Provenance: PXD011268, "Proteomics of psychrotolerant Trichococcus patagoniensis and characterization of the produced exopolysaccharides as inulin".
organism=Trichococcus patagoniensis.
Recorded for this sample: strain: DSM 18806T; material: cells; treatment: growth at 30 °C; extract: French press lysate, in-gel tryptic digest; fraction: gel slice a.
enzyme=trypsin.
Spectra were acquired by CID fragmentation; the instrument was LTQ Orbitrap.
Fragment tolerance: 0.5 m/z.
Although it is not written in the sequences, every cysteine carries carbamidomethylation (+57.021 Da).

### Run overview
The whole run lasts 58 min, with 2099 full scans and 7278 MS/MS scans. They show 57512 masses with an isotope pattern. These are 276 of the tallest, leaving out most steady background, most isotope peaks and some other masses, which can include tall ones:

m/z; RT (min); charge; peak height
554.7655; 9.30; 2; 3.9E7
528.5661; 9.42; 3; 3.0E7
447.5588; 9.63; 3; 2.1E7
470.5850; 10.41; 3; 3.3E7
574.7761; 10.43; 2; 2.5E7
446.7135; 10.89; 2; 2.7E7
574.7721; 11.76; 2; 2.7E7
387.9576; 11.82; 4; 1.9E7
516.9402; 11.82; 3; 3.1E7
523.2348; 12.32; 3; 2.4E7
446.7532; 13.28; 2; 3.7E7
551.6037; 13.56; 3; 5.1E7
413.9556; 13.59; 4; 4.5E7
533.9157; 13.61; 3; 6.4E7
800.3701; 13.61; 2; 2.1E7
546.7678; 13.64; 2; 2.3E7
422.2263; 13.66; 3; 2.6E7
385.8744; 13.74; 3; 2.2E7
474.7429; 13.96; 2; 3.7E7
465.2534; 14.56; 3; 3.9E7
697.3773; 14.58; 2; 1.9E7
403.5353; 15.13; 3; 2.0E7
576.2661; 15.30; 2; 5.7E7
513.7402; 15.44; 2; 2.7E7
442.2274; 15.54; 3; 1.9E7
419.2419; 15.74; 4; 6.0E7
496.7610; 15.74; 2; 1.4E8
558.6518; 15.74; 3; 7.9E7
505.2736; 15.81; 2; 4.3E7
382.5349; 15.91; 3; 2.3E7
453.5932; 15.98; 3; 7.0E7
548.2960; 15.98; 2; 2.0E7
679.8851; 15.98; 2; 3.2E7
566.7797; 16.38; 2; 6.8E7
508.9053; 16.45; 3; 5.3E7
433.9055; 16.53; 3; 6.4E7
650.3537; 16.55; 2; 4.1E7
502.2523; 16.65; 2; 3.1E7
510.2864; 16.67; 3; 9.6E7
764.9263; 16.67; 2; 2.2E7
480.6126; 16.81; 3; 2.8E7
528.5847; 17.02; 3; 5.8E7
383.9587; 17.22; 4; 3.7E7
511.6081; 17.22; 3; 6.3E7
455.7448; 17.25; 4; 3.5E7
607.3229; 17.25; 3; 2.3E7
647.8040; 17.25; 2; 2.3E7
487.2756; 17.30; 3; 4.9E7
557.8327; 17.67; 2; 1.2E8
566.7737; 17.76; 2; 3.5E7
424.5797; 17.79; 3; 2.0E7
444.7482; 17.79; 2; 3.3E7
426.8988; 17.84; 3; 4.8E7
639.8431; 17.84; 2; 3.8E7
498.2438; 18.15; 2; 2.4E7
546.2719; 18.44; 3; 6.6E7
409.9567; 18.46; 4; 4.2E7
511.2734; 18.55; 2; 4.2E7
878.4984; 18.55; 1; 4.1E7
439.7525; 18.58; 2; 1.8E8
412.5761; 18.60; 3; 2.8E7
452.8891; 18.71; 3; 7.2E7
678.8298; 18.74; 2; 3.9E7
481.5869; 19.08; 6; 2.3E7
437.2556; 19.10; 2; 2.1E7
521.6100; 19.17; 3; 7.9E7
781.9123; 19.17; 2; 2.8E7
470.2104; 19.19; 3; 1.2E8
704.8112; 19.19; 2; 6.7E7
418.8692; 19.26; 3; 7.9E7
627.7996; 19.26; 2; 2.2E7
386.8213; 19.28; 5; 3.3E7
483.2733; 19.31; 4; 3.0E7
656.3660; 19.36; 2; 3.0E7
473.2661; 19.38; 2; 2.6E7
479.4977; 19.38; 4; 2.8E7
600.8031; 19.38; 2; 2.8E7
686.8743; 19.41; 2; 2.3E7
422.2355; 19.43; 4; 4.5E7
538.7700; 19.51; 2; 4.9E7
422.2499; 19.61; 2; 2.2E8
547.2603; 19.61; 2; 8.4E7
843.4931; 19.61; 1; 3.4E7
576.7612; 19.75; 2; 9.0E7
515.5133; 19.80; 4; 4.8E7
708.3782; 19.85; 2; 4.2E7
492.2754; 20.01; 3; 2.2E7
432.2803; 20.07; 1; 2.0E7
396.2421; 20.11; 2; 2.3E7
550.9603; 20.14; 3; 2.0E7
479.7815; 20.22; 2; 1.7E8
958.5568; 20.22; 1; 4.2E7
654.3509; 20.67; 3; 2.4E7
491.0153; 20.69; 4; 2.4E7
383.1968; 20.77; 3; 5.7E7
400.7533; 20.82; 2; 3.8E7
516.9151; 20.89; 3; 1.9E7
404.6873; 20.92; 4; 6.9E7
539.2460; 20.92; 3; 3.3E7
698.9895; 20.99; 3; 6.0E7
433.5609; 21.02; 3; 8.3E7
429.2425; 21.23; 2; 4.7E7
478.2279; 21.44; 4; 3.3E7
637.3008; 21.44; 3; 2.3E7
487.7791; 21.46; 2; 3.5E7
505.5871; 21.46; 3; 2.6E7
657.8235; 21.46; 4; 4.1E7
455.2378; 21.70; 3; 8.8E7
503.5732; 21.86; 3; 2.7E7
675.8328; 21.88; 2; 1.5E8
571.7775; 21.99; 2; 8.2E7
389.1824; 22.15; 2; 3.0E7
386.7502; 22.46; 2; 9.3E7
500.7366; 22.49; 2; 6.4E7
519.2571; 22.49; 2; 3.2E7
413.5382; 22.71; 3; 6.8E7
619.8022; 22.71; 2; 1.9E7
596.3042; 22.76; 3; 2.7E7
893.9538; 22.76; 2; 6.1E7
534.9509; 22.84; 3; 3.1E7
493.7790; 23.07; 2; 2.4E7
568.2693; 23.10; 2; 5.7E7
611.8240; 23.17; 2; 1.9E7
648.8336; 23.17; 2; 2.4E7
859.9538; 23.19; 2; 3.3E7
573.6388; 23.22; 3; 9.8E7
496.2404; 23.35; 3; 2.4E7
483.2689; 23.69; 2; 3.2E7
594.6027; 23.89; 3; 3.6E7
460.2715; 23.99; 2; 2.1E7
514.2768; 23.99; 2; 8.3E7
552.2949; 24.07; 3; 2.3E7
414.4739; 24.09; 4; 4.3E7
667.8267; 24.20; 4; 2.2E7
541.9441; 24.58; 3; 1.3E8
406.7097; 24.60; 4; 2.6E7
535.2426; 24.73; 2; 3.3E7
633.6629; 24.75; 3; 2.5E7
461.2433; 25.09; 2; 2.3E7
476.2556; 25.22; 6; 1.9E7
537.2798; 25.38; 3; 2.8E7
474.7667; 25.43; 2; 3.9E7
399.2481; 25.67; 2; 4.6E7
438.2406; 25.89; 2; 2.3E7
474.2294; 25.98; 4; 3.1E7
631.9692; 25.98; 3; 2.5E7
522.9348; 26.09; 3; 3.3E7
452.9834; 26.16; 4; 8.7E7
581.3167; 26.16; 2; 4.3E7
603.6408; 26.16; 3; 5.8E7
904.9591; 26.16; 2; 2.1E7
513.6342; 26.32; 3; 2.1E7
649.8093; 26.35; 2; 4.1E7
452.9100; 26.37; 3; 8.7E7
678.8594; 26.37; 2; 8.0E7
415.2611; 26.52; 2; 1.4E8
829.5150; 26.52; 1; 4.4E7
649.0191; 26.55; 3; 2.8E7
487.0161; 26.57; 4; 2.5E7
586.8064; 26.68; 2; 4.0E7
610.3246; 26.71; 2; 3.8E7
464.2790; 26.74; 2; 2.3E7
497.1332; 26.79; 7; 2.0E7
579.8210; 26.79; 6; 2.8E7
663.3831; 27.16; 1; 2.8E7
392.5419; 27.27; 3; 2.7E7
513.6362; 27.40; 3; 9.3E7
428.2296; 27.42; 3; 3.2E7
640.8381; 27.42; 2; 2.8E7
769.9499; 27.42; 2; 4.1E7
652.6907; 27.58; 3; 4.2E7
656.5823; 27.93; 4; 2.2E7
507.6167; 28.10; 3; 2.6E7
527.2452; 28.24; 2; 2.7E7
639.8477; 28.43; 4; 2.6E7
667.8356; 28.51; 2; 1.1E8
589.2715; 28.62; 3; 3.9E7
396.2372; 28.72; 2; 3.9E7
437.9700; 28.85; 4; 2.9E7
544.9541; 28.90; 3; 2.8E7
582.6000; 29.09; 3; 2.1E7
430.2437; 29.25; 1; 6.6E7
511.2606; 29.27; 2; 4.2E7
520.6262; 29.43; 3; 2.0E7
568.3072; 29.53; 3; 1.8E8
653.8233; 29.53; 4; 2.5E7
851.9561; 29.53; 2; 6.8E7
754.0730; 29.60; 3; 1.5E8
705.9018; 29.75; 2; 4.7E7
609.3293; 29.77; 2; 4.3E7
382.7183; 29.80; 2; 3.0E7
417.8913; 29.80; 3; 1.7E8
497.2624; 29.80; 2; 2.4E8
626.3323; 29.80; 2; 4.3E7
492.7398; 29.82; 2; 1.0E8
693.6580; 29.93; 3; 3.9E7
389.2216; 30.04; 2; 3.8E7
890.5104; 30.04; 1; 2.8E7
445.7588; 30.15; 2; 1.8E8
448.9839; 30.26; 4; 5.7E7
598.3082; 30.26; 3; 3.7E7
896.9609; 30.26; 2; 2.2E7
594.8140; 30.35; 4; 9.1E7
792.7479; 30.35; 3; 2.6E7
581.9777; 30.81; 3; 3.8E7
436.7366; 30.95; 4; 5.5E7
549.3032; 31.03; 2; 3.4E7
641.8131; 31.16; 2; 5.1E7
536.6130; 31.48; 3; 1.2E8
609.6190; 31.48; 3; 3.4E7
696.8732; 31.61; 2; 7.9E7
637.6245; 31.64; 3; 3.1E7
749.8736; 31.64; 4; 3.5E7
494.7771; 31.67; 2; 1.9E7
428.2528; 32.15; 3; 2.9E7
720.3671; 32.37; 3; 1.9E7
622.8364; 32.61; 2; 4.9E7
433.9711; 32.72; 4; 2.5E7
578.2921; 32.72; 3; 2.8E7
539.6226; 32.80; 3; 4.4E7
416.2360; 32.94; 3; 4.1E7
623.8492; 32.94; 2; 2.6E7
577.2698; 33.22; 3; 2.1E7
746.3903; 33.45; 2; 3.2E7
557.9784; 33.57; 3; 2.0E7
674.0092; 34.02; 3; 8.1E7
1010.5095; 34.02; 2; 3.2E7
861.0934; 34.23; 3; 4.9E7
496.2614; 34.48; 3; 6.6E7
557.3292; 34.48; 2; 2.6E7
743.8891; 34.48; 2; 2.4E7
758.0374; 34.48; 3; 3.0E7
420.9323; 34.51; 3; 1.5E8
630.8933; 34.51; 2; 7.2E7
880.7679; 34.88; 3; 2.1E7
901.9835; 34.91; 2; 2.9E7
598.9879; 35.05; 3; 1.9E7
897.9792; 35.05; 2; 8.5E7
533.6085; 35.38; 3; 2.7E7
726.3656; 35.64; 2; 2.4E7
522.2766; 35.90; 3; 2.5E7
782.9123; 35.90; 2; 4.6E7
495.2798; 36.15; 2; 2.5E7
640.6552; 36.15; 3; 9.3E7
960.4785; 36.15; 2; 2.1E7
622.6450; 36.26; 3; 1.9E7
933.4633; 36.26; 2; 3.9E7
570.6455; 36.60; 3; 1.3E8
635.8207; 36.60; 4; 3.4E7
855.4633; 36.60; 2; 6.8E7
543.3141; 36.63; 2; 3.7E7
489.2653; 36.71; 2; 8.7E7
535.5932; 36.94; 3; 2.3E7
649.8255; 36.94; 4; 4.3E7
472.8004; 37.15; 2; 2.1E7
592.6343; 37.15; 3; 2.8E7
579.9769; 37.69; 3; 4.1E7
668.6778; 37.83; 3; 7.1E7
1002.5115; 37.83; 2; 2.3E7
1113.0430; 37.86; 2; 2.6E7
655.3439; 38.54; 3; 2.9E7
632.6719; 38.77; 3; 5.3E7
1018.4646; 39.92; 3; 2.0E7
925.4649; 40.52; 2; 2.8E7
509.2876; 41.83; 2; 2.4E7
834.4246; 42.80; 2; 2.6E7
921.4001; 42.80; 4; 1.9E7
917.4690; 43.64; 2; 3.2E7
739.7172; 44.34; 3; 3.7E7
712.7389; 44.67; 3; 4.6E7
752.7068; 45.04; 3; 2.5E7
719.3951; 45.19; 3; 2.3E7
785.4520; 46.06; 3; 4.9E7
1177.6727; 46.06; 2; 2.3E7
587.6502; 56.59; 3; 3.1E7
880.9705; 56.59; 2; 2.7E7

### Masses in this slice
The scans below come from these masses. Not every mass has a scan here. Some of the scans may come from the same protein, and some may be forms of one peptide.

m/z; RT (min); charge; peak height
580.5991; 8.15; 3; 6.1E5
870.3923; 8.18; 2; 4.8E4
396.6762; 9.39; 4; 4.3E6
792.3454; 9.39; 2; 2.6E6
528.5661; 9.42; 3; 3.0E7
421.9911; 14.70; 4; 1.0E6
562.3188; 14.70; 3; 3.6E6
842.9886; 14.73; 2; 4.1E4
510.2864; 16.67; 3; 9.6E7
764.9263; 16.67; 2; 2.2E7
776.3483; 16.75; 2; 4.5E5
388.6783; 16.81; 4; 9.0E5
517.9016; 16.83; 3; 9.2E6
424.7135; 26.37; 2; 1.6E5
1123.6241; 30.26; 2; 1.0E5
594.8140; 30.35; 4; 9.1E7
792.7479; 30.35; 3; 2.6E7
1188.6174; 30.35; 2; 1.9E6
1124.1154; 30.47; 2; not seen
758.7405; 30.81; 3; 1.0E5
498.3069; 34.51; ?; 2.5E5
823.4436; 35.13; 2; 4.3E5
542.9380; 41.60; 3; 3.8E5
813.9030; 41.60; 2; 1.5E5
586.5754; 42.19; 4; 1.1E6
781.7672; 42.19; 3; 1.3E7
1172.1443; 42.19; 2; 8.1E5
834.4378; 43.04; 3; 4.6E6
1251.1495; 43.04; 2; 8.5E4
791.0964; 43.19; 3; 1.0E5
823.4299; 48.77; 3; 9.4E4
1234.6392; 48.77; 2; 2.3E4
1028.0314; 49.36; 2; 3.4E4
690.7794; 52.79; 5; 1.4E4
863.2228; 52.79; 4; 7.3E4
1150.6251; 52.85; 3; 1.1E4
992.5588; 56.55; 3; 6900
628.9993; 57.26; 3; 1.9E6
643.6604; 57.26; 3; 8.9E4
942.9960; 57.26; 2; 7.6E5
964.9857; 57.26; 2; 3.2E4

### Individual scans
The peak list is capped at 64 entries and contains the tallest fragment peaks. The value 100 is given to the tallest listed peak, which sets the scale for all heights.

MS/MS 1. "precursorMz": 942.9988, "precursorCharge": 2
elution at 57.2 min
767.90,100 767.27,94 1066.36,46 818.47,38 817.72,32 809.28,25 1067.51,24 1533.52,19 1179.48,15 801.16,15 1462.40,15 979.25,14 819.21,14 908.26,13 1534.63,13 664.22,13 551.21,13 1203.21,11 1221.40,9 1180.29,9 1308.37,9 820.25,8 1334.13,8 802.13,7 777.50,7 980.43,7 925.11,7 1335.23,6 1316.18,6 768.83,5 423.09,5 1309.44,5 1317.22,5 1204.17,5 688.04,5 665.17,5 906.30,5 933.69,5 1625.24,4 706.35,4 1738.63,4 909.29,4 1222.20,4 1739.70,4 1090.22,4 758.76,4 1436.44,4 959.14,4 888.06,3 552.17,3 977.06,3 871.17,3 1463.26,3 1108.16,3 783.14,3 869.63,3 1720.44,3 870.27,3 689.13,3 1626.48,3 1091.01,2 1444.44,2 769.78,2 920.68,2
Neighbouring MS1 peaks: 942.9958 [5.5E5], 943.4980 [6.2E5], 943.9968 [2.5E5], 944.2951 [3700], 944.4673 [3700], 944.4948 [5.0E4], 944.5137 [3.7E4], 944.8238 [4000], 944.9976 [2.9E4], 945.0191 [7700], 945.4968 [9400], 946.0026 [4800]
Match: SYTPQEISAMILQYLK
Reliability: 99%
Protein: Chaperone protein DnaK (dnaK, A0A2T5ILN3)
Assignments: 423.09 y3 | 551.21 y4 | 552.17 y4 isotope | 664.22 y5 | 665.17 y5 isotope | 688.04 b6-18 | 767.90 y13(2+) | 777.50 y6 | 801.16 b7-18 | 817.72 y14(2+) | 819.21 b7 | 820.25 b7 isotope | 888.06 b8-18 | 906.30 b8 | 908.26 y7 | 909.29 y7 isotope | 959.14 b9-18 | 977.06 b9 | 979.25 y8 | 980.43 y8 isotope | 1066.36 y9 | 1067.51 y9 isotope | 1090.22 b10-18 | 1108.16 b10 | 1179.48 y10 | 1180.29 y10 isotope | 1203.21 b11-18 | 1204.17 b11-18 isotope | 1221.40 b11 | 1222.20 b11 isotope | 1308.37 y11 | 1309.44 y11 isotope | 1436.44 y12 | 1444.44 b13-18 | 1462.40 b13 | 1463.26 b13 isotope | 1533.52 y13 | 1534.63 y13 isotope | 1738.63 b15 | 1739.70 b15 isotope

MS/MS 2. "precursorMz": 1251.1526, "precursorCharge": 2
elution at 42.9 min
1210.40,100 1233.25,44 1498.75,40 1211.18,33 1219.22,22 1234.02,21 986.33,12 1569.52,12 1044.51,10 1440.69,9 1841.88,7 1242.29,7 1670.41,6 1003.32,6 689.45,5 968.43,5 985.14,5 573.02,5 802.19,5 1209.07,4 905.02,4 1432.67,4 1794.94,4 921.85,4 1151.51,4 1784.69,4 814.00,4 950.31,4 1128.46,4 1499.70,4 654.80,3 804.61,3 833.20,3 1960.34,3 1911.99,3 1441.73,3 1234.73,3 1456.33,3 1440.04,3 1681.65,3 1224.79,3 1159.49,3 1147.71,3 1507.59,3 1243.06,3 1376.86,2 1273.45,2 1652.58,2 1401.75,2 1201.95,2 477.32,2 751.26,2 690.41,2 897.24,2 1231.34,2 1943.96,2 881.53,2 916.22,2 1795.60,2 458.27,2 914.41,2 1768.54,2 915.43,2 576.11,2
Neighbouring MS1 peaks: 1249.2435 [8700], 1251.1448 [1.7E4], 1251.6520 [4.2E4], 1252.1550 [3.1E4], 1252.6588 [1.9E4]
Match: QAM(ox)KDAGLTAPEIDEIILVGGSTR
Reliability: 99%
Protein: Chaperone protein DnaK (dnaK, A0A2T5ILN3)
Assignments: 477.32 y5 | 573.02 b5-17 | 576.11 y6 | 689.45 y7 | 690.41 y7 isotope | 802.19 y8 | 914.41 b9-18 | 986.33 b10-17 | 1003.32 b10 | 1044.51 y10 | 1151.51 y22(2+) | 1159.49 y11 | 1401.75 y13 | 1440.69 b14-17 | 1441.73 b14-17 isotope | 1498.75 y14 | 1499.70 y14 isotope | 1569.52 b15-17 or y15 | 1681.65 b16-18 | 1784.69 a17 | 1794.94 b17-18 | 1911.99 y19

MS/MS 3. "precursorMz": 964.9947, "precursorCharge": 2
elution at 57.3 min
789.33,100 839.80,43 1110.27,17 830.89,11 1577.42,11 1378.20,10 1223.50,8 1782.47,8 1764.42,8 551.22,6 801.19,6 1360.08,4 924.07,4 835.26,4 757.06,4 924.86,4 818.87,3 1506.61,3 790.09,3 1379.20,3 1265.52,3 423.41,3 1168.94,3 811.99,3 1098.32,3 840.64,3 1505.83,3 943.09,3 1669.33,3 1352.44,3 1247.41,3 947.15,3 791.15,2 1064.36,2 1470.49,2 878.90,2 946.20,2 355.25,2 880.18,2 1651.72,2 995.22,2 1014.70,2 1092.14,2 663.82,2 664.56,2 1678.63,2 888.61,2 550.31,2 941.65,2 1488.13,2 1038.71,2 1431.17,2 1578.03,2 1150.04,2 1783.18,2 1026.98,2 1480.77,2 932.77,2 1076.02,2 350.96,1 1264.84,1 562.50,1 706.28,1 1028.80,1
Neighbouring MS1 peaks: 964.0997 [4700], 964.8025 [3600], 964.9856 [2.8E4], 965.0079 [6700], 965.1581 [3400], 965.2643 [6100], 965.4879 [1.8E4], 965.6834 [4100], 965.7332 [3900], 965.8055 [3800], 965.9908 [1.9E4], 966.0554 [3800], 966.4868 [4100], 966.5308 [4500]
Relative to scan 1, this peptide measures about 43.99 Da heavier. Recurring here: scan 1's y4. Moved by the same mass: that scan's b11 to 1265.52, b13 to 1506.61, y9 to 1110.27, y10 to 1223.50, y11 to 1352.44.
Match: SYTPQEIS(fo)AM(ox)ILQYLK
Reliability: 90%
Protein: Chaperone protein DnaK (dnaK, A0A2T5ILN3)
Assignments: 551.22 y4 | 789.33 y13(2+) | 801.19 b7-18 | 830.89 y14-18(2+) | 839.80 y14(2+) | 995.22 y8 | 1110.27 y9 | 1223.50 y10 | 1247.41 b11-18 | 1265.52 b11 | 1352.44 y11 | 1378.20 b12 | 1379.20 b12 isotope | 1506.61 b13 | 1577.42 y13 | 1651.72 b14-18 | 1678.63 y14

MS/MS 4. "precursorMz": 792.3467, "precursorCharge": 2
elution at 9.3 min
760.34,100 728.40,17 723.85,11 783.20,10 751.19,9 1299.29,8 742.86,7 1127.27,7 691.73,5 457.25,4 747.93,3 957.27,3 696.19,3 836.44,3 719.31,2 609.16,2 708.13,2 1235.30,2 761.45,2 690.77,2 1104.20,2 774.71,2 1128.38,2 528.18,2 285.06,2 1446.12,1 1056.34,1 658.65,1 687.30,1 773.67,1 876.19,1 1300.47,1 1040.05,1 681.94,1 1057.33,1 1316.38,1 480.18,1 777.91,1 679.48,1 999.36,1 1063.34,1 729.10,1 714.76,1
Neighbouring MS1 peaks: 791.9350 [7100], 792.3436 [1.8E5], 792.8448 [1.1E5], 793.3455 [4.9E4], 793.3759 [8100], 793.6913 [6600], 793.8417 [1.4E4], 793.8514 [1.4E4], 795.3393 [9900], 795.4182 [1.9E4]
Match: HM(ox)GDAGYKVEM(ox)EGK
Reliability: 99%
Protein: Chaperone protein DnaK (dnaK, A0A2T5ILN3)
Assignments: 457.25 b4 | 609.16 y5 | 690.77 b12(2+) | 708.13 y6 | 719.31 b13(2+) | 723.85 y13(2+) | 747.93 b7 | 783.20 precursor-18(2+) | 836.44 y7 | 876.19 b8 | 957.27 b9-18 | 1104.20 b10 | 1127.27 y10 | 1128.38 y10 isotope | 1299.29 y12 | 1300.47 y12 isotope

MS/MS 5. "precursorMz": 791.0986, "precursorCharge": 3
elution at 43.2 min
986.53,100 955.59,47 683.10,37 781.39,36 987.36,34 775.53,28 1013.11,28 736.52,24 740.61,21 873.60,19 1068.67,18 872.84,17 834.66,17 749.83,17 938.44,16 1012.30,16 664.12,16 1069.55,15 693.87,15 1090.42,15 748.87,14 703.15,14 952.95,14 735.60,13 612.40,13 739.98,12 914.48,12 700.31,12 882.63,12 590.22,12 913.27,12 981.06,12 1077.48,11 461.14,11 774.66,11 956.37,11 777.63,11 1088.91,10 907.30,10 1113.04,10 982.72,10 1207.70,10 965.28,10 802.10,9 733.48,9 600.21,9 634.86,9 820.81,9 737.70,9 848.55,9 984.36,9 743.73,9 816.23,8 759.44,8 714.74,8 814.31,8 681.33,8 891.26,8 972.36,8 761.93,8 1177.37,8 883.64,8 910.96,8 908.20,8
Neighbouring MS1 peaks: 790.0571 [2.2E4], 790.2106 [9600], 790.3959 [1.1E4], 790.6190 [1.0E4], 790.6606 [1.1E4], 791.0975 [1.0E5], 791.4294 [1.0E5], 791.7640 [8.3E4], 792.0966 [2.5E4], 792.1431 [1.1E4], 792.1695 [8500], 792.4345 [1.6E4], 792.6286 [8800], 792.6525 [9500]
Match: SKIIGIDLGTTNS(fo)AVAVLEGGEAK
Reliability: 40%
Alternative assignments: SKIIGIDLGTT(fo)NSAVAVLEGGEAK, 20%; SKIIGIDLGT(fo)TNSAVAVLEGGEAK, 20%; S(fo)KIIGIDLGTTNSAVAVLEGGEAK, 5%
The doubt is over which residue is modified.
Protein: Chaperone protein DnaK (dnaK, A0A2T5ILN3)
Assignments, taking the likeliest candidate: 461.14 y5 | 590.22 y6 | 612.40 b6 | 700.31 b14(2+) | 749.83 b15(2+) | 873.60 y9 | 955.59 y10-17 or b19(2+) | 972.36 y10 | 1013.11 b21(2+) or y21-18(2+) | 1077.48 b22(2+) | 1113.04 b23(2+)

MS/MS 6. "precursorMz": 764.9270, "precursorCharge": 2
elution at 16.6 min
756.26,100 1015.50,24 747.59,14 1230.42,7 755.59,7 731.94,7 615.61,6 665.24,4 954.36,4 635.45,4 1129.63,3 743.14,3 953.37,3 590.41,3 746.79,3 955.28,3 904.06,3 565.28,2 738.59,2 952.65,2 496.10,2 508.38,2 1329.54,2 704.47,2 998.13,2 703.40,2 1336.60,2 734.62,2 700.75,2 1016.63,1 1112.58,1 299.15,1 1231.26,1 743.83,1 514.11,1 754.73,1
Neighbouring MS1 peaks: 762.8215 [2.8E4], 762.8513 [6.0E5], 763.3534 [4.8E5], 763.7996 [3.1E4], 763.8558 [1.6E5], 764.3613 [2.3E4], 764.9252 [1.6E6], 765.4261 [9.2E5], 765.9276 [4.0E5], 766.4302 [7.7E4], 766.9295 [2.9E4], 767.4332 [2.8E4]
Match: QAVTNPNTISSIKR
Reliability: 99%
Protein: Chaperone protein DnaK (dnaK, A0A2T5ILN3)
Assignments: 496.10 b5-18 | 565.28 y10(2+) | 590.41 y5 | 665.24 y12(2+) | 703.40 y6 | 756.26 precursor-18(2+) | 1015.50 y9 | 1016.63 y9 isotope | 1129.63 y10 | 1230.42 y11 | 1231.26 y11 isotope | 1336.60 b13-18

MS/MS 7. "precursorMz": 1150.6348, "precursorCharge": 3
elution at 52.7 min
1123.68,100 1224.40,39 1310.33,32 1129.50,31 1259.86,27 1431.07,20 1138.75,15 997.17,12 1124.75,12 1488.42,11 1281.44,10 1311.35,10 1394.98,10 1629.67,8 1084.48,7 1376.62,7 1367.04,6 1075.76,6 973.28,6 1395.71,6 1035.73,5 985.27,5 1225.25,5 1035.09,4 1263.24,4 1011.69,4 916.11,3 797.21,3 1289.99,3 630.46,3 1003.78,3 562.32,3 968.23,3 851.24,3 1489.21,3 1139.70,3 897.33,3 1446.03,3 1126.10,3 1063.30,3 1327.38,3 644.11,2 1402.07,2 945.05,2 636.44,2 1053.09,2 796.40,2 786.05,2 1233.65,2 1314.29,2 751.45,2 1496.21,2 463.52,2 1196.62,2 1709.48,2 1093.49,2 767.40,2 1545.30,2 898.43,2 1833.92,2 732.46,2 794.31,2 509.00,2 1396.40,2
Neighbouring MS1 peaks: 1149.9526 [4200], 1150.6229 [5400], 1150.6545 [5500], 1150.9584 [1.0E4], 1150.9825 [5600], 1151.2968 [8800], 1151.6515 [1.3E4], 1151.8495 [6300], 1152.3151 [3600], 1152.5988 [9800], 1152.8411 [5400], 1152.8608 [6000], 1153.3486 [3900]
Match: QAM(ox)KDAGLTAPEIDEIILVGGSTRIPAVIEAVR
Reliability: 90%
Protein: Chaperone protein DnaK (dnaK, A0A2T5ILN3)
Assignments: 562.32 y10(2+) | 644.11 b6-17 | 985.27 b10-18 | 997.17 y19(2+) | 1003.78 b19-18(2+) | 1123.68 y10 | 1124.75 y10 isotope | 1224.40 y11 | 1225.25 y11 isotope | 1259.86 y24(2+) | 1310.33 y25(2+) | 1394.98 y27(2+) | 1431.07 y28(2+) | 1488.42 y29(2+) or b29(2+)

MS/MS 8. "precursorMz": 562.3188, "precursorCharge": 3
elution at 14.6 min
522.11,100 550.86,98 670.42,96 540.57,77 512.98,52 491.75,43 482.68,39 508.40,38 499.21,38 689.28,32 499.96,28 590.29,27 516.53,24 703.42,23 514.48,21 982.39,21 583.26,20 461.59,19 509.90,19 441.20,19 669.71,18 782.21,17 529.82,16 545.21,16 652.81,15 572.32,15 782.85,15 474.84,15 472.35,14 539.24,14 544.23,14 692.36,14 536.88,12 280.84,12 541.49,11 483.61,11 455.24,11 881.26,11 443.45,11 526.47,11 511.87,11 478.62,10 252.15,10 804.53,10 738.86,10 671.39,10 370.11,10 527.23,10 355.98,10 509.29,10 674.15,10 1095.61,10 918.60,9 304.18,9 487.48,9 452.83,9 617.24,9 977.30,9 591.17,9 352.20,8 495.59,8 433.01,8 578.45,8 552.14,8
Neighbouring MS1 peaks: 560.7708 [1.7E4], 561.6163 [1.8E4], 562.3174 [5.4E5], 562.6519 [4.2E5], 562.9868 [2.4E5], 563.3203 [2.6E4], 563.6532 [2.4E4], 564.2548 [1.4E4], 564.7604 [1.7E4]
Match: RQAVTNPNTISSIKR
Reliability: 99%
Protein: Chaperone protein DnaK (dnaK, A0A2T5ILN3)
Assignments: 355.98 b3 | 441.20 b8(2+) | 455.24 b4 | 482.68 b9-18(2+) | 491.75 b9(2+) | 508.40 y9(2+) | 539.24 b5-17 or b10-18(2+) | 572.32 y5-18 | 590.29 y5 | 591.17 y5 isotope | 670.42 b6 | 671.39 b6 isotope | 703.42 y6 | 804.53 y7 | 881.26 b8 | 918.60 y8 | 982.39 b9 | 1095.61 b10

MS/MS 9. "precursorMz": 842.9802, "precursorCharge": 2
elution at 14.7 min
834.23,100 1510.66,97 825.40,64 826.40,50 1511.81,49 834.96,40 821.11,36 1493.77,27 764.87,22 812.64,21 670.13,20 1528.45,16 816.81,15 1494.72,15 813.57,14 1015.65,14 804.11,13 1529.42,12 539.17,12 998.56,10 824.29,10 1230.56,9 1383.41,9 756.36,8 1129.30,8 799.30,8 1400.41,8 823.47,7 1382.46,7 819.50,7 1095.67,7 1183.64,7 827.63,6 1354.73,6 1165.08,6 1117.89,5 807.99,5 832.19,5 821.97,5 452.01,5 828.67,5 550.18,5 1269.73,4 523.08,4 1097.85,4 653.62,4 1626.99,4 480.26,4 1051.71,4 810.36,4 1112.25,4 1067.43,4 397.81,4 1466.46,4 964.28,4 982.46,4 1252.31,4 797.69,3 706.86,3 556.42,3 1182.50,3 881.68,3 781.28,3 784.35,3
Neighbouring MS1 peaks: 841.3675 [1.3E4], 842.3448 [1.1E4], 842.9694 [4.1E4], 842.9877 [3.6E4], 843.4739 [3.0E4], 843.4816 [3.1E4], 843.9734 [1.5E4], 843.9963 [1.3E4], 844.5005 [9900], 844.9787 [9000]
The same neutral mass as scan 8, at another charge and at about the same time. The peaks in common include that scan's b6, b9 and y7.
Match: RQAVTNPNTISSIKR
Reliability: 99%
Protein: Chaperone protein DnaK (dnaK, A0A2T5ILN3)
Assignments: 539.17 b5-17 | 670.13 b6 | 764.87 y14(2+) | 804.11 y7 | 834.23 precursor-18(2+) | 964.28 b9-18 | 982.46 b9 | 1015.65 y9 | 1067.43 a10 | 1129.30 y10 | 1182.50 b11 | 1230.56 y11 | 1252.31 b12-17 | 1383.41 y13-17 | 1493.77 b14-17 | 1494.72 b14-17 isotope | 1510.66 b14 | 1511.81 b14 isotope | 1528.45 y14 | 1529.42 y14 isotope

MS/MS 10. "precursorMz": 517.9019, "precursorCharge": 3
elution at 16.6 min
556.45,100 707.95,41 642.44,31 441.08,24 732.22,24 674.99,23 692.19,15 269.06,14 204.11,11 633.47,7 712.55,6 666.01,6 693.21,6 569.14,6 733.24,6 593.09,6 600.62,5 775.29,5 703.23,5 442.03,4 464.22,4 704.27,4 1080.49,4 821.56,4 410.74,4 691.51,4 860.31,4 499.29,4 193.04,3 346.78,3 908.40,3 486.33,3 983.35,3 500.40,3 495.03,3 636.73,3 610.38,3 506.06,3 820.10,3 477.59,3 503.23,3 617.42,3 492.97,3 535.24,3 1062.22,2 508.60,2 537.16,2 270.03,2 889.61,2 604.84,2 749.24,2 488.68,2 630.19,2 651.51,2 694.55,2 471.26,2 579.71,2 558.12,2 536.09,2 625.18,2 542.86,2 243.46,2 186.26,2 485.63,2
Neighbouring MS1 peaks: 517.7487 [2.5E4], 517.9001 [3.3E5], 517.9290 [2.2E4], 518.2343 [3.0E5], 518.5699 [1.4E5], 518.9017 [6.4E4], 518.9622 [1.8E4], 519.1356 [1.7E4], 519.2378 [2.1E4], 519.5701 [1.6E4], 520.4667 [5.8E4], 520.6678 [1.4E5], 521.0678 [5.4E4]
Compared with scan 4, the neutral mass is about 31.99 Da lighter. Shifted by that mass, divided by the ion's charge: scan 4's b12(2+) to 674.99, b13(2+) to 703.23, y13(2+) to 707.95.
Match: HMGDAGYKVEMEGK
Reliability: 99%
Protein: Chaperone protein DnaK (dnaK, A0A2T5ILN3)
Assignments: 204.11 y2 | 269.06 b2 | 410.74 y7(2+) | 441.08 b4 | 442.03 b4 isotope | 464.22 y4 | 556.45 y10(2+) | 569.14 b6 | 610.38 b11(2+) | 642.44 y12(2+) | 674.99 b12(2+) | 692.19 y6 | 693.21 y6 isotope | 703.23 b13(2+) | 707.95 y13(2+) | 732.22 b7 | 733.24 b7 isotope | 860.31 b8 | 983.35 y8

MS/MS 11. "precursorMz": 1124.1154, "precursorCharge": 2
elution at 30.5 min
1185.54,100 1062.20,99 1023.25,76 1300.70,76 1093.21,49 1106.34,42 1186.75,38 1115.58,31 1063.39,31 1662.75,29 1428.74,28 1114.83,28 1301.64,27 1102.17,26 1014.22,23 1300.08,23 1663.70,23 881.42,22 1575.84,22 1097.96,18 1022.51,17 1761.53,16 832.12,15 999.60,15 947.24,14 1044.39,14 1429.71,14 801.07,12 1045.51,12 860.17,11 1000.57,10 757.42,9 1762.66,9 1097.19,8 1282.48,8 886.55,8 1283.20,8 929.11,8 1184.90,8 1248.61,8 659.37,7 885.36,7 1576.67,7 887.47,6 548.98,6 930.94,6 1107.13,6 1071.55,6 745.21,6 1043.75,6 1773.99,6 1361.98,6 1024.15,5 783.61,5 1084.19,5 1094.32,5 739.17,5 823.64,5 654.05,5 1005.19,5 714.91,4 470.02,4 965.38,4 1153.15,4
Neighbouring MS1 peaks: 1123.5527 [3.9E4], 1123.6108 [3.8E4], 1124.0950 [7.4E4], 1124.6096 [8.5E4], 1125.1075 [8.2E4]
Match: TTPSVVSFKN(deam)GEIQVGEVAKR
Reliability: 98%
Protein: Chaperone protein DnaK (dnaK, A0A2T5ILN3)
Assignments: 654.05 b7-18 | 659.37 y6 | 714.91 y13(2+) | 832.12 y15(2+) | 881.42 y16(2+) | 886.55 y8 | 930.94 y17(2+) | 947.24 b9 | 965.38 y18-18(2+) | 999.60 y9 | 1000.57 y9 isotope | 1014.22 y19-18(2+) | 1023.25 y19(2+) | 1044.39 b10-18 | 1062.20 b10 | 1063.39 b10 isotope | 1114.83 precursor-18(2+) | 1185.54 y11 | 1248.61 b12 | 1282.48 y12-18 | 1300.70 y12 | 1301.64 y12 isotope | 1428.74 y13 | 1429.71 y13 isotope | 1575.84 y14 | 1576.67 y14 isotope | 1662.75 y15 | 1663.70 y15 isotope

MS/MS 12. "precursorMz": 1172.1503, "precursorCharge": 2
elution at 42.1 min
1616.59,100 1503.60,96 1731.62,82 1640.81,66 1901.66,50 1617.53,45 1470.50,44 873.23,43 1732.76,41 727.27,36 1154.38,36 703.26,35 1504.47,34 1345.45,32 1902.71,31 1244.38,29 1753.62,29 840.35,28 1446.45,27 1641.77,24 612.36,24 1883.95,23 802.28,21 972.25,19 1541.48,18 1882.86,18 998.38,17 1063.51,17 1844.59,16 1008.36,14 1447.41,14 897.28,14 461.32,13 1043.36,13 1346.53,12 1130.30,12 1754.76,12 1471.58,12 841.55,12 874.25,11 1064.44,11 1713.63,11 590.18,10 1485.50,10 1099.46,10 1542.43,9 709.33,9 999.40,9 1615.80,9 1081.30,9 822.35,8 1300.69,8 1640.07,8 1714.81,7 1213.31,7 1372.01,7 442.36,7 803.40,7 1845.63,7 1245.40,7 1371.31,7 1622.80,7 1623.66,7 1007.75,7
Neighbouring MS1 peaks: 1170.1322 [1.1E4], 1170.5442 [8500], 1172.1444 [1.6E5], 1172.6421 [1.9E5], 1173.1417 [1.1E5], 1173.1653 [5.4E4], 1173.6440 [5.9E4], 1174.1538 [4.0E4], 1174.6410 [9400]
Match: SKIIGIDLGTTNSAVAVLEGGEAK
Reliability: 99%
Protein: Chaperone protein DnaK (dnaK, A0A2T5ILN3)
Assignments: 442.36 b4 | 590.18 y6 | 612.36 b6 | 703.26 y7 | 709.33 b7-18 | 727.27 b7 | 802.28 y8 | 803.40 y8 isotope | 822.35 b8-18 | 840.35 b8 | 841.55 b8 isotope | 873.23 y9 | 874.25 y9 isotope | 897.28 b9 | 972.25 y10 | 998.38 b10 | 999.40 b10 isotope | 1007.75 y21(2+) | 1043.36 y11 | 1063.51 b22(2+) | 1081.30 b11-18 | 1099.46 b11 | 1130.30 y12 | 1213.31 b12 | 1244.38 y13 | 1245.40 y13 isotope | 1300.69 b13 | 1345.45 y14 | 1346.53 y14 isotope | 1371.31 b14 | 1446.45 y15 | 1447.41 y15 isotope | 1470.50 b15 | 1471.58 b15 isotope | 1485.50 y16-18 | 1503.60 y16 | 1504.47 y16 isotope | 1541.48 b16 | 1542.43 b16 isotope | 1616.59 y17 | 1617.53 y17 isotope | 1622.80 b17-18 | 1640.81 b17 | 1641.77 b17 isotope | 1713.63 y18-18 | 1714.81 y18-18 isotope | 1731.62 y18 | 1732.76 y18 isotope | 1753.62 b18 | 1754.76 b18 isotope | 1844.59 y19 | 1845.63 y19 isotope | 1882.86 b19 | 1901.66 y20 | 1902.71 y20 isotope

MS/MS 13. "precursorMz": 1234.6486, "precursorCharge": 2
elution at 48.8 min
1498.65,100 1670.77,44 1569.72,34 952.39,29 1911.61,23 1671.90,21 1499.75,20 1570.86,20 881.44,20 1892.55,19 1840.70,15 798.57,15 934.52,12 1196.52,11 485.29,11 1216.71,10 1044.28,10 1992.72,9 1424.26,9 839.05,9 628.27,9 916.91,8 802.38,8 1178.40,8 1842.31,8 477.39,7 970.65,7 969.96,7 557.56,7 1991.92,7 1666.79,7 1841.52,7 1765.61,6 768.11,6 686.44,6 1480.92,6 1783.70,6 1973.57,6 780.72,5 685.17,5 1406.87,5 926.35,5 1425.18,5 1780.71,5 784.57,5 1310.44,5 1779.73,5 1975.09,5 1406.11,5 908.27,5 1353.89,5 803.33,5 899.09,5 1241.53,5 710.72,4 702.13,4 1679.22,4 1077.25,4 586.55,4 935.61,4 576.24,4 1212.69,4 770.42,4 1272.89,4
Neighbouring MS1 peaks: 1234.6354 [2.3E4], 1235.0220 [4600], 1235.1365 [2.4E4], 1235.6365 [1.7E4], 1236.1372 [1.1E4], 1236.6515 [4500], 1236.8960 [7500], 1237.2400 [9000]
Compared with scan 2, the neutral mass is about 33.01 Da lighter. Recurring here: that scan's y6, y8, y10, y14 and y19.
Match: (pyro)-QAMKDAGLTAPEIDEIILVGGSTR
Reliability: 99%
Protein: Chaperone protein DnaK (dnaK, A0A2T5ILN3)
Assignments: 576.24 y6 | 628.27 b6 | 685.17 b7 | 770.42 a8 | 802.38 y8 | 803.33 y8 isotope | 881.44 b9-18 or b17-18(2+) | 952.39 b10-18 | 1044.28 y10 | 1178.40 b12-18 | 1196.52 b12 | 1424.26 b14 | 1425.18 b14 isotope | 1498.65 y14 | 1499.75 y14 isotope | 1569.72 y15 | 1570.86 y15 isotope | 1666.79 b16 | 1670.77 y16 | 1671.90 y16 isotope | 1779.73 b17 | 1780.71 b17 isotope | 1783.70 y17 | 1840.70 y18 | 1841.52 y18 isotope | 1892.55 b18 | 1911.61 y19 | 1991.92 b19

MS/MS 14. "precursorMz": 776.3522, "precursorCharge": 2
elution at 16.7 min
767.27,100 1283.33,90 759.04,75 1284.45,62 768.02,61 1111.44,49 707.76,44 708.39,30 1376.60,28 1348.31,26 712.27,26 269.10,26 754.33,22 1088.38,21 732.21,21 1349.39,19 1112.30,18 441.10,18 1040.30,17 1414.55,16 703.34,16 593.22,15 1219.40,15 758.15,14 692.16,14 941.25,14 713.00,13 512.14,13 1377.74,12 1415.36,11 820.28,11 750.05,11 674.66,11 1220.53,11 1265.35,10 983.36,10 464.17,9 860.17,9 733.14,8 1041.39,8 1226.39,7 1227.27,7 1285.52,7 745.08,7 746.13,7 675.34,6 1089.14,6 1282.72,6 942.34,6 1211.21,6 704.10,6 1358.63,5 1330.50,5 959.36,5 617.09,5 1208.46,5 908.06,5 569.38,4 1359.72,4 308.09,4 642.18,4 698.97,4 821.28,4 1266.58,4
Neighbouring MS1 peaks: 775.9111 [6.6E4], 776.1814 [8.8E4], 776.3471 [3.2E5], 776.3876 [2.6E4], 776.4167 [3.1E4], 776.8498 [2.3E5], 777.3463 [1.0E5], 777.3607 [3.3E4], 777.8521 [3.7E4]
The same neutral mass as scan 10, in a different charge state and at about the same time. Shared peaks include that scan's b8, b12(2+), b13(2+), y4, y6, y8, y12(2+) and y13(2+).
Match: HMGDAGYKVEMEGK
Reliability: 99%
Protein: Chaperone protein DnaK (dnaK, A0A2T5ILN3)
Assignments: 269.10 b2 | 308.09 b3-18 | 441.10 b4 | 464.17 y4 | 512.14 b5 | 593.22 y5 | 642.18 y12(2+) | 674.66 b12(2+) | 692.16 y6 | 703.34 b13(2+) | 707.76 y13(2+) | 732.21 b7 | 733.14 b7 isotope | 767.27 precursor-18(2+) | 820.28 y7 | 821.28 y7 isotope | 860.17 b8 | 941.25 b9-18 | 959.36 b9 | 983.36 y8 | 1040.30 y9 | 1041.39 y9 isotope | 1088.38 b10 | 1111.44 y10 | 1112.30 y10 isotope | 1208.46 y11-18 | 1219.40 b11 | 1220.53 b11 isotope | 1226.39 y11 | 1227.27 y11 isotope | 1283.33 y12 | 1284.45 y12 isotope | 1330.50 b12-18 | 1348.31 b12 | 1349.39 b12 isotope | 1414.55 y13 | 1415.36 y13 isotope

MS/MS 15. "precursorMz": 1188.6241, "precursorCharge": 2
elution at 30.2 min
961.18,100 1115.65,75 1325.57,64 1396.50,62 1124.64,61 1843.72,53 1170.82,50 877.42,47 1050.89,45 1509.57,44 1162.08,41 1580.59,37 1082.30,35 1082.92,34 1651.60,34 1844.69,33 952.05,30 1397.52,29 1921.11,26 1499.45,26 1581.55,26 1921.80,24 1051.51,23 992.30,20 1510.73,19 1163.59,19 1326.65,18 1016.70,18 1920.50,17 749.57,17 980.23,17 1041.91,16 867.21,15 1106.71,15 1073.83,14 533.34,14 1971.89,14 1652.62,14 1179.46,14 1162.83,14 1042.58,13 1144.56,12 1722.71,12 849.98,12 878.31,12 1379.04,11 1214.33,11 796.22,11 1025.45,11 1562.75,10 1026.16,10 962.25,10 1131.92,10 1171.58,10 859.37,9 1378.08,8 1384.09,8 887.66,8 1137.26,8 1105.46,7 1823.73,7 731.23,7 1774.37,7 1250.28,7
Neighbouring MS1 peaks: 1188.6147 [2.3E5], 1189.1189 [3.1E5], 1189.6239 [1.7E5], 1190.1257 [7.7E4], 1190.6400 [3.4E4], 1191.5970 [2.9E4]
Match: IVNEPTAAALAYGLDKTDKEEK
Reliability: 99%
Protein: Chaperone protein DnaK (dnaK, A0A2T5ILN3)
Assignments: 533.34 y4 | 731.23 y6-18 | 796.22 b8 | 859.37 y7-18 | 867.21 b9 | 877.42 y7 | 878.31 y7 isotope | 961.18 y18(2+) | 980.23 b10 | 992.30 y8 | 1025.45 y19(2+) | 1050.89 b20(2+) | 1051.51 b11 | 1082.30 y20(2+) | 1105.46 y9 | 1115.65 b21(2+) | 1131.92 y21(2+) | 1179.46 precursor-18(2+) | 1214.33 b12 | 1325.57 y11 | 1326.65 y11 isotope | 1396.50 y12 | 1397.52 y12 isotope | 1499.45 b15 | 1509.57 y13 | 1510.73 y13 isotope | 1580.59 y14 | 1581.55 y14 isotope | 1651.60 y15 | 1652.62 y15 isotope | 1722.71 y16 | 1823.73 y17 | 1843.72 b18 | 1844.69 b18 isotope | 1971.89 b19

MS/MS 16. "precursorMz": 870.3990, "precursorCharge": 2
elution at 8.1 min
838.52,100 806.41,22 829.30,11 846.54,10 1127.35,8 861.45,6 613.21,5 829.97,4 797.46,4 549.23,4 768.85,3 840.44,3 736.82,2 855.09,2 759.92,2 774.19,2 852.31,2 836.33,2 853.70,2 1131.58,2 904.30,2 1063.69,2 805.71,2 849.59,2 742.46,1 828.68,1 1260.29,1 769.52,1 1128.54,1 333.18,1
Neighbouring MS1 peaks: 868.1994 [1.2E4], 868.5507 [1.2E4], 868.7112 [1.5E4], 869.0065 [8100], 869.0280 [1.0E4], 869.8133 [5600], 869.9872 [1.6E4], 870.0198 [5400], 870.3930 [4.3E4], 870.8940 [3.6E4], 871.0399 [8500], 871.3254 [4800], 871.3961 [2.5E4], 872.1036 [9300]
Against scan 4, the neutral mass is about 156.10 Da heavier. Shared peaks include scan 4's y10. Shifted by that mass, divided by the ion's charge: scan 4's b4 to 613.21 (b5 here), b7 to 904.30 (b8 here), b12(2+) to 768.85 (b13(2+) here), b13(2+) to 797.46 (b14(2+) here).
Match: RHM(ox)GDAGYKVEM(ox)EGK
Reliability: 90%
Protein: Chaperone protein DnaK (dnaK, A0A2T5ILN3)
Assignments: 333.18 y3 | 613.21 b5 | 768.85 b13(2+) | 797.46 b14(2+) | 861.45 precursor-18(2+) | 904.30 b8 | 1127.35 y10 | 1128.54 y10 isotope

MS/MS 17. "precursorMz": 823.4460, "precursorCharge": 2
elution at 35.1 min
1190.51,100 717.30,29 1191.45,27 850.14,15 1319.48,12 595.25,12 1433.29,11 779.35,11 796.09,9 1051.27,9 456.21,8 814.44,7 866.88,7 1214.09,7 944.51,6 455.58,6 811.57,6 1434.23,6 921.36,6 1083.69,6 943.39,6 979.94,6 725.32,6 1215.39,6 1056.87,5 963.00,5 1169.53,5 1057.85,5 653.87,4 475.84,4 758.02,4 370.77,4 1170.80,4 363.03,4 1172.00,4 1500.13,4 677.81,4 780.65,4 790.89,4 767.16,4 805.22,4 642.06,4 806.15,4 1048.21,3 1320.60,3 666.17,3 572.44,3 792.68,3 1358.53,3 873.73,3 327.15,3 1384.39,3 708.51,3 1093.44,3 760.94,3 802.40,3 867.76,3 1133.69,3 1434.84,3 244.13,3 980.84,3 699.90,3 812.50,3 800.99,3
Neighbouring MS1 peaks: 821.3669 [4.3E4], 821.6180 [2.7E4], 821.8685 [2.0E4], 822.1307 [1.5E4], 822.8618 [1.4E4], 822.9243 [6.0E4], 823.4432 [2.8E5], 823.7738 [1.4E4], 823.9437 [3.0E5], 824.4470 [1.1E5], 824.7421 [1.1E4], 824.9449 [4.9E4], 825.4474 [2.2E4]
Relative to scan 15, the neutral mass is about 730.36 Da lighter. The peaks in common include scan 15's b8 and b11. Moved by the same mass: scan 15's y11 to 595.25 (y5 here), y12 to 666.17 (y6 here), y13 to 779.35 (y7 here), y14 to 850.14 (y8 here), y15 to 921.36 (y9 here).
Match: IVNEPTAAALAYGLDK
Reliability: 99%
Protein: Chaperone protein DnaK (dnaK, A0A2T5ILN3)
Assignments: 244.13 y2-18 | 327.15 b3 | 456.21 b4 | 595.25 y5 | 666.17 y6 | 717.30 y14(2+) | 725.32 b7 | 779.35 y7 | 796.09 b8 | 814.44 precursor-18(2+) | 850.14 y8 | 921.36 y9 | 1051.27 b11 | 1093.44 y11 | 1190.51 y12 | 1191.45 y12 isotope | 1319.48 y13 | 1320.60 y13 isotope | 1433.29 y14 | 1434.23 y14 isotope

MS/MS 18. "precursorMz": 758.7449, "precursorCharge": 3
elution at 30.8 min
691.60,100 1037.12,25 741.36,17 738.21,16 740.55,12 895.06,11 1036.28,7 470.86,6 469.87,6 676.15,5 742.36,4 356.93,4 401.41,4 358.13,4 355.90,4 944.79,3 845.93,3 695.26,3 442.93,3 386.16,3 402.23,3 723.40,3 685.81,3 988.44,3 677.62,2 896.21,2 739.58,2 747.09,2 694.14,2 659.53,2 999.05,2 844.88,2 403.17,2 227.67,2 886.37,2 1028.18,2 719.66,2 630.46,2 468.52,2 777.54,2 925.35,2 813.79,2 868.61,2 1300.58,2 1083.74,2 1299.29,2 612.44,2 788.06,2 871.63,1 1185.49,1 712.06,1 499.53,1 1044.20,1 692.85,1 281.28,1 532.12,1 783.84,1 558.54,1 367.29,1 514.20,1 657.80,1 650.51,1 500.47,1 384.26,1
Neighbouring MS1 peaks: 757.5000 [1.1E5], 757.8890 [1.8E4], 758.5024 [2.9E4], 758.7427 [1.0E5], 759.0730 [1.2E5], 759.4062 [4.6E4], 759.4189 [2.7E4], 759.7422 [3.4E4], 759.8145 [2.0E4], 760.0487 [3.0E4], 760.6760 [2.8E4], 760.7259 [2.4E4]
Compared with scan 11, the neutral mass is about 27.00 Da heavier. Shared peaks include that scan's y6. Shifted by that mass, divided by the ion's charge: scan 11's y16(2+) to 895.06, y17(2+) to 944.79.
Match: TTPSVVS(fo)FKNGEIQVGEVAKR
Reliability: 80%
Protein: Chaperone protein DnaK (dnaK, A0A2T5ILN3), if the peptide is right
Assignments: 659.53 y6 | 691.60 y19(3+) | 740.55 y7-18 | 741.36 y7-17 | 742.36 y7-17 isotope | 895.06 y16(2+) | 944.79 y17(2+)

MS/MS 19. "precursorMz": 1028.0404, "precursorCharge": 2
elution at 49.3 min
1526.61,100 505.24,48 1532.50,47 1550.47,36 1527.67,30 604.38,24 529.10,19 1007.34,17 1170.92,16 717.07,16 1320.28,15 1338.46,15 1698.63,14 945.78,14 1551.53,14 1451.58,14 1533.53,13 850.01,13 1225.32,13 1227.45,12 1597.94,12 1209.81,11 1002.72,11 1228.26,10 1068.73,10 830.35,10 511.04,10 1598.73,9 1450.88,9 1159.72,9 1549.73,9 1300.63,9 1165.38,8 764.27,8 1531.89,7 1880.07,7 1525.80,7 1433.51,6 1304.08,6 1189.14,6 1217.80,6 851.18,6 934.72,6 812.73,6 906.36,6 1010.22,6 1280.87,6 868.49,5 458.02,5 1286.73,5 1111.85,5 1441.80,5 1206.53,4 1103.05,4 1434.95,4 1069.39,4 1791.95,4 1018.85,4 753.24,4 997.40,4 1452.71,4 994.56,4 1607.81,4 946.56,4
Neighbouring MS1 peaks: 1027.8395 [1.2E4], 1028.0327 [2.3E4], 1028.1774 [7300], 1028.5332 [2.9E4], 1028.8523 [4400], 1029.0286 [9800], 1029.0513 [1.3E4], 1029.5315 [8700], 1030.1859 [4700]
Match: DAGLTAPEIDEIILVGGS(fo)TR
Reliability: 55%
Alternative assignments: DAGLTAPEIDEIILVGGST(fo)R, 30%
The doubt is over which residue is modified.
Protein: Chaperone protein DnaK (dnaK, A0A2T5ILN3)
Assignments, taking the likeliest candidate: 458.02 b5 | 505.24 y5 | 511.04 b6-18 | 529.10 b6 | 604.38 y6 | 717.07 y7 | 764.27 y14(2+) | 830.35 y8 | 850.01 y16(2+) or b9-18 | 868.49 b9 | 906.36 y17(2+) | 934.72 y18(2+) | 1018.85 precursor-18(2+) | 1225.32 b12 | 1300.63 y12 | 1338.46 b13 | 1433.51 b14-18 | 1451.58 b14 | 1452.71 b14 isotope | 1526.61 y14 | 1527.67 y14 isotope | 1532.50 b15-18 | 1533.53 b15-18 isotope | 1550.47 b15 | 1551.53 b15 isotope | 1597.94 y15 | 1607.81 b16 | 1698.63 y16

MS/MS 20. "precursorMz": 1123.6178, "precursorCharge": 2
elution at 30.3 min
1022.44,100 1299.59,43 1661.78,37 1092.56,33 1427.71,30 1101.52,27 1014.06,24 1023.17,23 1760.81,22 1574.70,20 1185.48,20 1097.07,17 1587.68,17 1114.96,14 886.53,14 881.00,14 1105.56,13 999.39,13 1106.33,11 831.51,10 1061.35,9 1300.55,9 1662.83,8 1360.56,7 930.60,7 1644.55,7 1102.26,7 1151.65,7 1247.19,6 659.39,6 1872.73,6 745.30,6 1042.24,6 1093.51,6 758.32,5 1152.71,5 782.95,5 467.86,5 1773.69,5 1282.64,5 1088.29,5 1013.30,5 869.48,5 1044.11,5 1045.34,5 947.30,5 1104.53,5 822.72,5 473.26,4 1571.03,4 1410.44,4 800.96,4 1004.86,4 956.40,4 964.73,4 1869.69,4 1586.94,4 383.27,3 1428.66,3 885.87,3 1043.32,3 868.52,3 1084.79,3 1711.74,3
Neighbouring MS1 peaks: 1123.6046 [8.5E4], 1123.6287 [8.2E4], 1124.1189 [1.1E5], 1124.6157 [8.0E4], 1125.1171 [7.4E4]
Compared with scan 11, the neutral mass is about 1.00 Da lighter. Recurring here: scan 11's b9, y6, y8, y9, y11, y16(2+) and y17(2+).
Match: TTPSVVSFKNGEIQVGEVAKR
Reliability: 99%
Protein: Chaperone protein DnaK (dnaK, A0A2T5ILN3)
Assignments: 473.26 y4 | 659.39 y6 | 758.32 y7 | 831.51 y15(2+) | 869.48 y8-17 | 881.00 y16(2+) | 886.53 y8 | 930.60 y17(2+) | 947.30 b9 | 999.39 y9 | 1022.44 y19(2+) | 1061.35 b10 | 1101.52 b11-17 | 1185.48 y11 | 1282.64 y12-17 | 1299.59 y12 | 1300.55 y12 isotope | 1360.56 b13 | 1427.71 y13 | 1428.66 y13 isotope | 1574.70 y14 | 1587.68 b15 | 1661.78 y15 | 1662.83 y15 isotope | 1760.81 y16 | 1773.69 b17 | 1872.73 b18

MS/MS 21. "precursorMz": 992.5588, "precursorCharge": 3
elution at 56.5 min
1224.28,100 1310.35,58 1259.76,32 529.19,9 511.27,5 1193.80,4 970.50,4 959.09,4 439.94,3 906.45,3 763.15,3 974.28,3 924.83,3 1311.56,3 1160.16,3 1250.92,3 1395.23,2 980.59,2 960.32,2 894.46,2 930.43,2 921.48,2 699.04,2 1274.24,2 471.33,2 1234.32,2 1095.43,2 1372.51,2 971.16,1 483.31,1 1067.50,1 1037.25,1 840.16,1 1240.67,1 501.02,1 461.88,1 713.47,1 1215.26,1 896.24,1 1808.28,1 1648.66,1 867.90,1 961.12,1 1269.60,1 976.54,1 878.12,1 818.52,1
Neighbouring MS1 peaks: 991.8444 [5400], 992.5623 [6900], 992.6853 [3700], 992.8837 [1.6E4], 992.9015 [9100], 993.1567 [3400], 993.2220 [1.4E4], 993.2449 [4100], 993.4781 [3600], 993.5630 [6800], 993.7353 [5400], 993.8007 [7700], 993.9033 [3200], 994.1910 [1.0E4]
Relative to scan 7, the neutral mass is about 474.23 Da lighter. Recurring here: scan 7's y24(2+), y25(2+) and y27(2+).
Match: DAGLTAPEIDEIILVGGSTRIPAVIEAVR
Reliability: 90%
Protein: Chaperone protein DnaK (dnaK, A0A2T5ILN3)
Assignments: 439.94 b5-18 | 511.27 b6-18 | 529.19 b6 | 763.15 y15(2+) | 930.43 y27(3+) | 1224.28 y23(2+) | 1259.76 y24(2+) | 1310.35 y25(2+) | 1395.23 y27(2+)

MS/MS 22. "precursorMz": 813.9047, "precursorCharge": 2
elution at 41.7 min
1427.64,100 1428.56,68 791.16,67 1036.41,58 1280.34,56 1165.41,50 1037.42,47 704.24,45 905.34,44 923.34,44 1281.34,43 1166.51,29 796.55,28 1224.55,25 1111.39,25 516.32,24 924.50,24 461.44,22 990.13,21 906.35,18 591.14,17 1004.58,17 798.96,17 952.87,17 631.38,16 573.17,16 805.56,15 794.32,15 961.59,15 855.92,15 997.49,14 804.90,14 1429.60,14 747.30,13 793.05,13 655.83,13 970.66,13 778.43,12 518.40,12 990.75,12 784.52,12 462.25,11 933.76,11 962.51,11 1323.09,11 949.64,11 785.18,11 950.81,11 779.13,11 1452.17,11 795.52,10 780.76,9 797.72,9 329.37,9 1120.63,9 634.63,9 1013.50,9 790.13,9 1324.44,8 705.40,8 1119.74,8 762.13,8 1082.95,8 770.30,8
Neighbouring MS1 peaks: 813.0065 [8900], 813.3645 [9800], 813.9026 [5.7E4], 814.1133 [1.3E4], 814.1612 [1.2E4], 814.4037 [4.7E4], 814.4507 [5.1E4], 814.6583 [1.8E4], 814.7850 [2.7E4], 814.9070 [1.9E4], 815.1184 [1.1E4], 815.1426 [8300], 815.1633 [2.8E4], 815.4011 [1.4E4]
Match: AKFDEIT(fo)YDLVER
Reliability: 90%
Protein: Chaperone protein DnaK (dnaK, A0A2T5ILN3)
Assignments: 516.32 y4 | 573.17 b5-18 | 591.14 b5 | 631.38 y5 | 704.24 b6 | 705.40 b6 isotope | 770.30 y12-17(2+) | 778.43 y12(2+) | 794.32 y6 | 795.52 y6 isotope | 804.90 precursor-18(2+) | 923.34 y7 | 924.50 y7 isotope | 1036.41 y8 | 1037.42 y8 isotope | 1111.39 b9 | 1165.41 y9 | 1166.51 y9 isotope | 1224.55 b10 | 1280.34 y10 | 1281.34 y10 isotope | 1427.64 y11 | 1428.56 y11 isotope

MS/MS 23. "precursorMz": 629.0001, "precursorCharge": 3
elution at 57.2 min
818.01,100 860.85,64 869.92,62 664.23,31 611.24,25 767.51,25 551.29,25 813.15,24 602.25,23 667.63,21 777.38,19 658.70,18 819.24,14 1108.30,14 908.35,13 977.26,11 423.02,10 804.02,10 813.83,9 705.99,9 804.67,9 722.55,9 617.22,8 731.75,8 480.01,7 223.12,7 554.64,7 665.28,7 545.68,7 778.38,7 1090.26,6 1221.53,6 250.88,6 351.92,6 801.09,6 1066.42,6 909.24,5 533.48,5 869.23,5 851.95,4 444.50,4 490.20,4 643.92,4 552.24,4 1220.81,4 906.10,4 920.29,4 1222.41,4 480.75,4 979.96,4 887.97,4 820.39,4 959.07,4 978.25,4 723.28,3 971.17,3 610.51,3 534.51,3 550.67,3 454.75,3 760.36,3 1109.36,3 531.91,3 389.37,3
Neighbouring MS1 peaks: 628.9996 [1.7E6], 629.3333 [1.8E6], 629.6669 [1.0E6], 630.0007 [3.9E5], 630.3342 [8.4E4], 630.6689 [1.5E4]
Same neutral mass as scan 1, in a different charge state and at about the same time. The peaks in common include that scan's y3, y4, y5, y6, y7, y9, y13(2+) and y14(2+).
Match: SYTPQEISAMILQYLK
Reliability: 99%
Protein: Chaperone protein DnaK (dnaK, A0A2T5ILN3)
Assignments: 250.88 b2 | 351.92 b3 | 423.02 y3 | 454.75 y7(2+) | 490.20 y8(2+) | 551.29 y4 | 552.24 y4 isotope | 554.64 b10(2+) | 602.25 b11-18(2+) | 611.24 b11(2+) | 658.70 b12-18(2+) | 664.23 y5 | 665.28 y5 isotope | 667.63 b12(2+) | 731.75 b13(2+) | 760.36 y6-17 | 767.51 y13(2+) | 777.38 y6 | 778.38 y6 isotope | 813.15 b14(2+) | 818.01 y14(2+) | 860.85 b15-18(2+) | 869.92 b15(2+) | 908.35 y7 | 909.24 y7 isotope | 977.26 b9 | 978.25 b9 isotope | 1066.42 y9 | 1108.30 b10 | 1109.36 b10 isotope | 1221.53 b11 | 1222.41 b11 isotope

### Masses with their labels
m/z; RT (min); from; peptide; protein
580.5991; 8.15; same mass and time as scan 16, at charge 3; RHM(ox)GDAGYKVEM(ox)EGK; dnaK
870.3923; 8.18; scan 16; RHM(ox)GDAGYKVEM(ox)EGK; dnaK
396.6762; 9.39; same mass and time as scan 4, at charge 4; HM(ox)GDAGYKVEM(ox)EGK; dnaK
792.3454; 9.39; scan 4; HM(ox)GDAGYKVEM(ox)EGK; dnaK
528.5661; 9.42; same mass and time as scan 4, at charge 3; HM(ox)GDAGYKVEM(ox)EGK; dnaK
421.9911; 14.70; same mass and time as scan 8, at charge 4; RQAVTNPNTISSIKR; dnaK
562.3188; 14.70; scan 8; RQAVTNPNTISSIKR; dnaK
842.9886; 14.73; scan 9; RQAVTNPNTISSIKR; dnaK
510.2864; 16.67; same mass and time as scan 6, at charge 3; QAVTNPNTISSIKR; dnaK
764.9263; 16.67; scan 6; QAVTNPNTISSIKR; dnaK
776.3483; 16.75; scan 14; HMGDAGYKVEMEGK; dnaK
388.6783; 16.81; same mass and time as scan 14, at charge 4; HMGDAGYKVEMEGK; dnaK
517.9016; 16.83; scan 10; HMGDAGYKVEMEGK; dnaK
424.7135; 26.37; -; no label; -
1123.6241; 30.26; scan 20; TTPSVVSFKNGEIQVGEVAKR; dnaK
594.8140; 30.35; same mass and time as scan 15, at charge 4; IVNEPTAAALAYGLDKTDKEEK; dnaK
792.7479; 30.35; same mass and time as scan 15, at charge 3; IVNEPTAAALAYGLDKTDKEEK; dnaK
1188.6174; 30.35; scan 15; IVNEPTAAALAYGLDKTDKEEK; dnaK
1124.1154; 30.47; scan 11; TTPSVVSFKN(deam)GEIQVGEVAKR; dnaK
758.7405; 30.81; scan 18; TTPSVVS(fo)FKNGEIQVGEVAKR (uncertain); dnaK, if the peptide is right
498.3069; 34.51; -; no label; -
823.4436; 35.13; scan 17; IVNEPTAAALAYGLDK; dnaK
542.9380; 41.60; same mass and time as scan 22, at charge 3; AKFDEIT(fo)YDLVER; dnaK
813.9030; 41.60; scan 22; AKFDEIT(fo)YDLVER; dnaK
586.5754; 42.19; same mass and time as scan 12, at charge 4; SKIIGIDLGTTNSAVAVLEGGEAK; dnaK
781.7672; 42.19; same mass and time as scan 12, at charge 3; SKIIGIDLGTTNSAVAVLEGGEAK; dnaK
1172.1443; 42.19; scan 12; SKIIGIDLGTTNSAVAVLEGGEAK; dnaK
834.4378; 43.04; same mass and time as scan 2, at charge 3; QAM(ox)KDAGLTAPEIDEIILVGGSTR; dnaK
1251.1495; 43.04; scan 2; QAM(ox)KDAGLTAPEIDEIILVGGSTR; dnaK
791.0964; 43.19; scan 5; SKIIGIDLGTTNS(fo)AVAVLEGGEAK (site uncertain); dnaK
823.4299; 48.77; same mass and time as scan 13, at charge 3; (pyro)-QAMKDAGLTAPEIDEIILVGGSTR; dnaK
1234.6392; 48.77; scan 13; (pyro)-QAMKDAGLTAPEIDEIILVGGSTR; dnaK
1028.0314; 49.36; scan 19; DAGLTAPEIDEIILVGGS(fo)TR (site uncertain); dnaK
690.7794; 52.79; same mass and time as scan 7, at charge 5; QAM(ox)KDAGLTAPEIDEIILVGGSTRIPAVIEAVR; dnaK
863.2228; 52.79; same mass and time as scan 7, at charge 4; QAM(ox)KDAGLTAPEIDEIILVGGSTRIPAVIEAVR; dnaK
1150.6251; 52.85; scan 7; QAM(ox)KDAGLTAPEIDEIILVGGSTRIPAVIEAVR; dnaK
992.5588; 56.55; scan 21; DAGLTAPEIDEIILVGGSTRIPAVIEAVR; dnaK
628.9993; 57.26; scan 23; SYTPQEISAMILQYLK; dnaK
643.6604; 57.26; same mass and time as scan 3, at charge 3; SYTPQEIS(fo)AM(ox)ILQYLK; dnaK
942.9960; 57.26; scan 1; SYTPQEISAMILQYLK; dnaK
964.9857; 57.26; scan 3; SYTPQEIS(fo)AM(ox)ILQYLK; dnaK

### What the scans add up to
- Scans 1, 2, 3, 4, 5, 6, 7, 8, 9, 10, 11, 12, 13, 14, 15, 16, 17, 19, 20, 21, 22 and 23: 14 peptides of Chaperone protein DnaK (dnaK, A0A2T5ILN3). These scans cover residues 2-25, 35-99, 143-164, 274-286 and 293-325 of its 606 residues. Scan 18 may belong here too.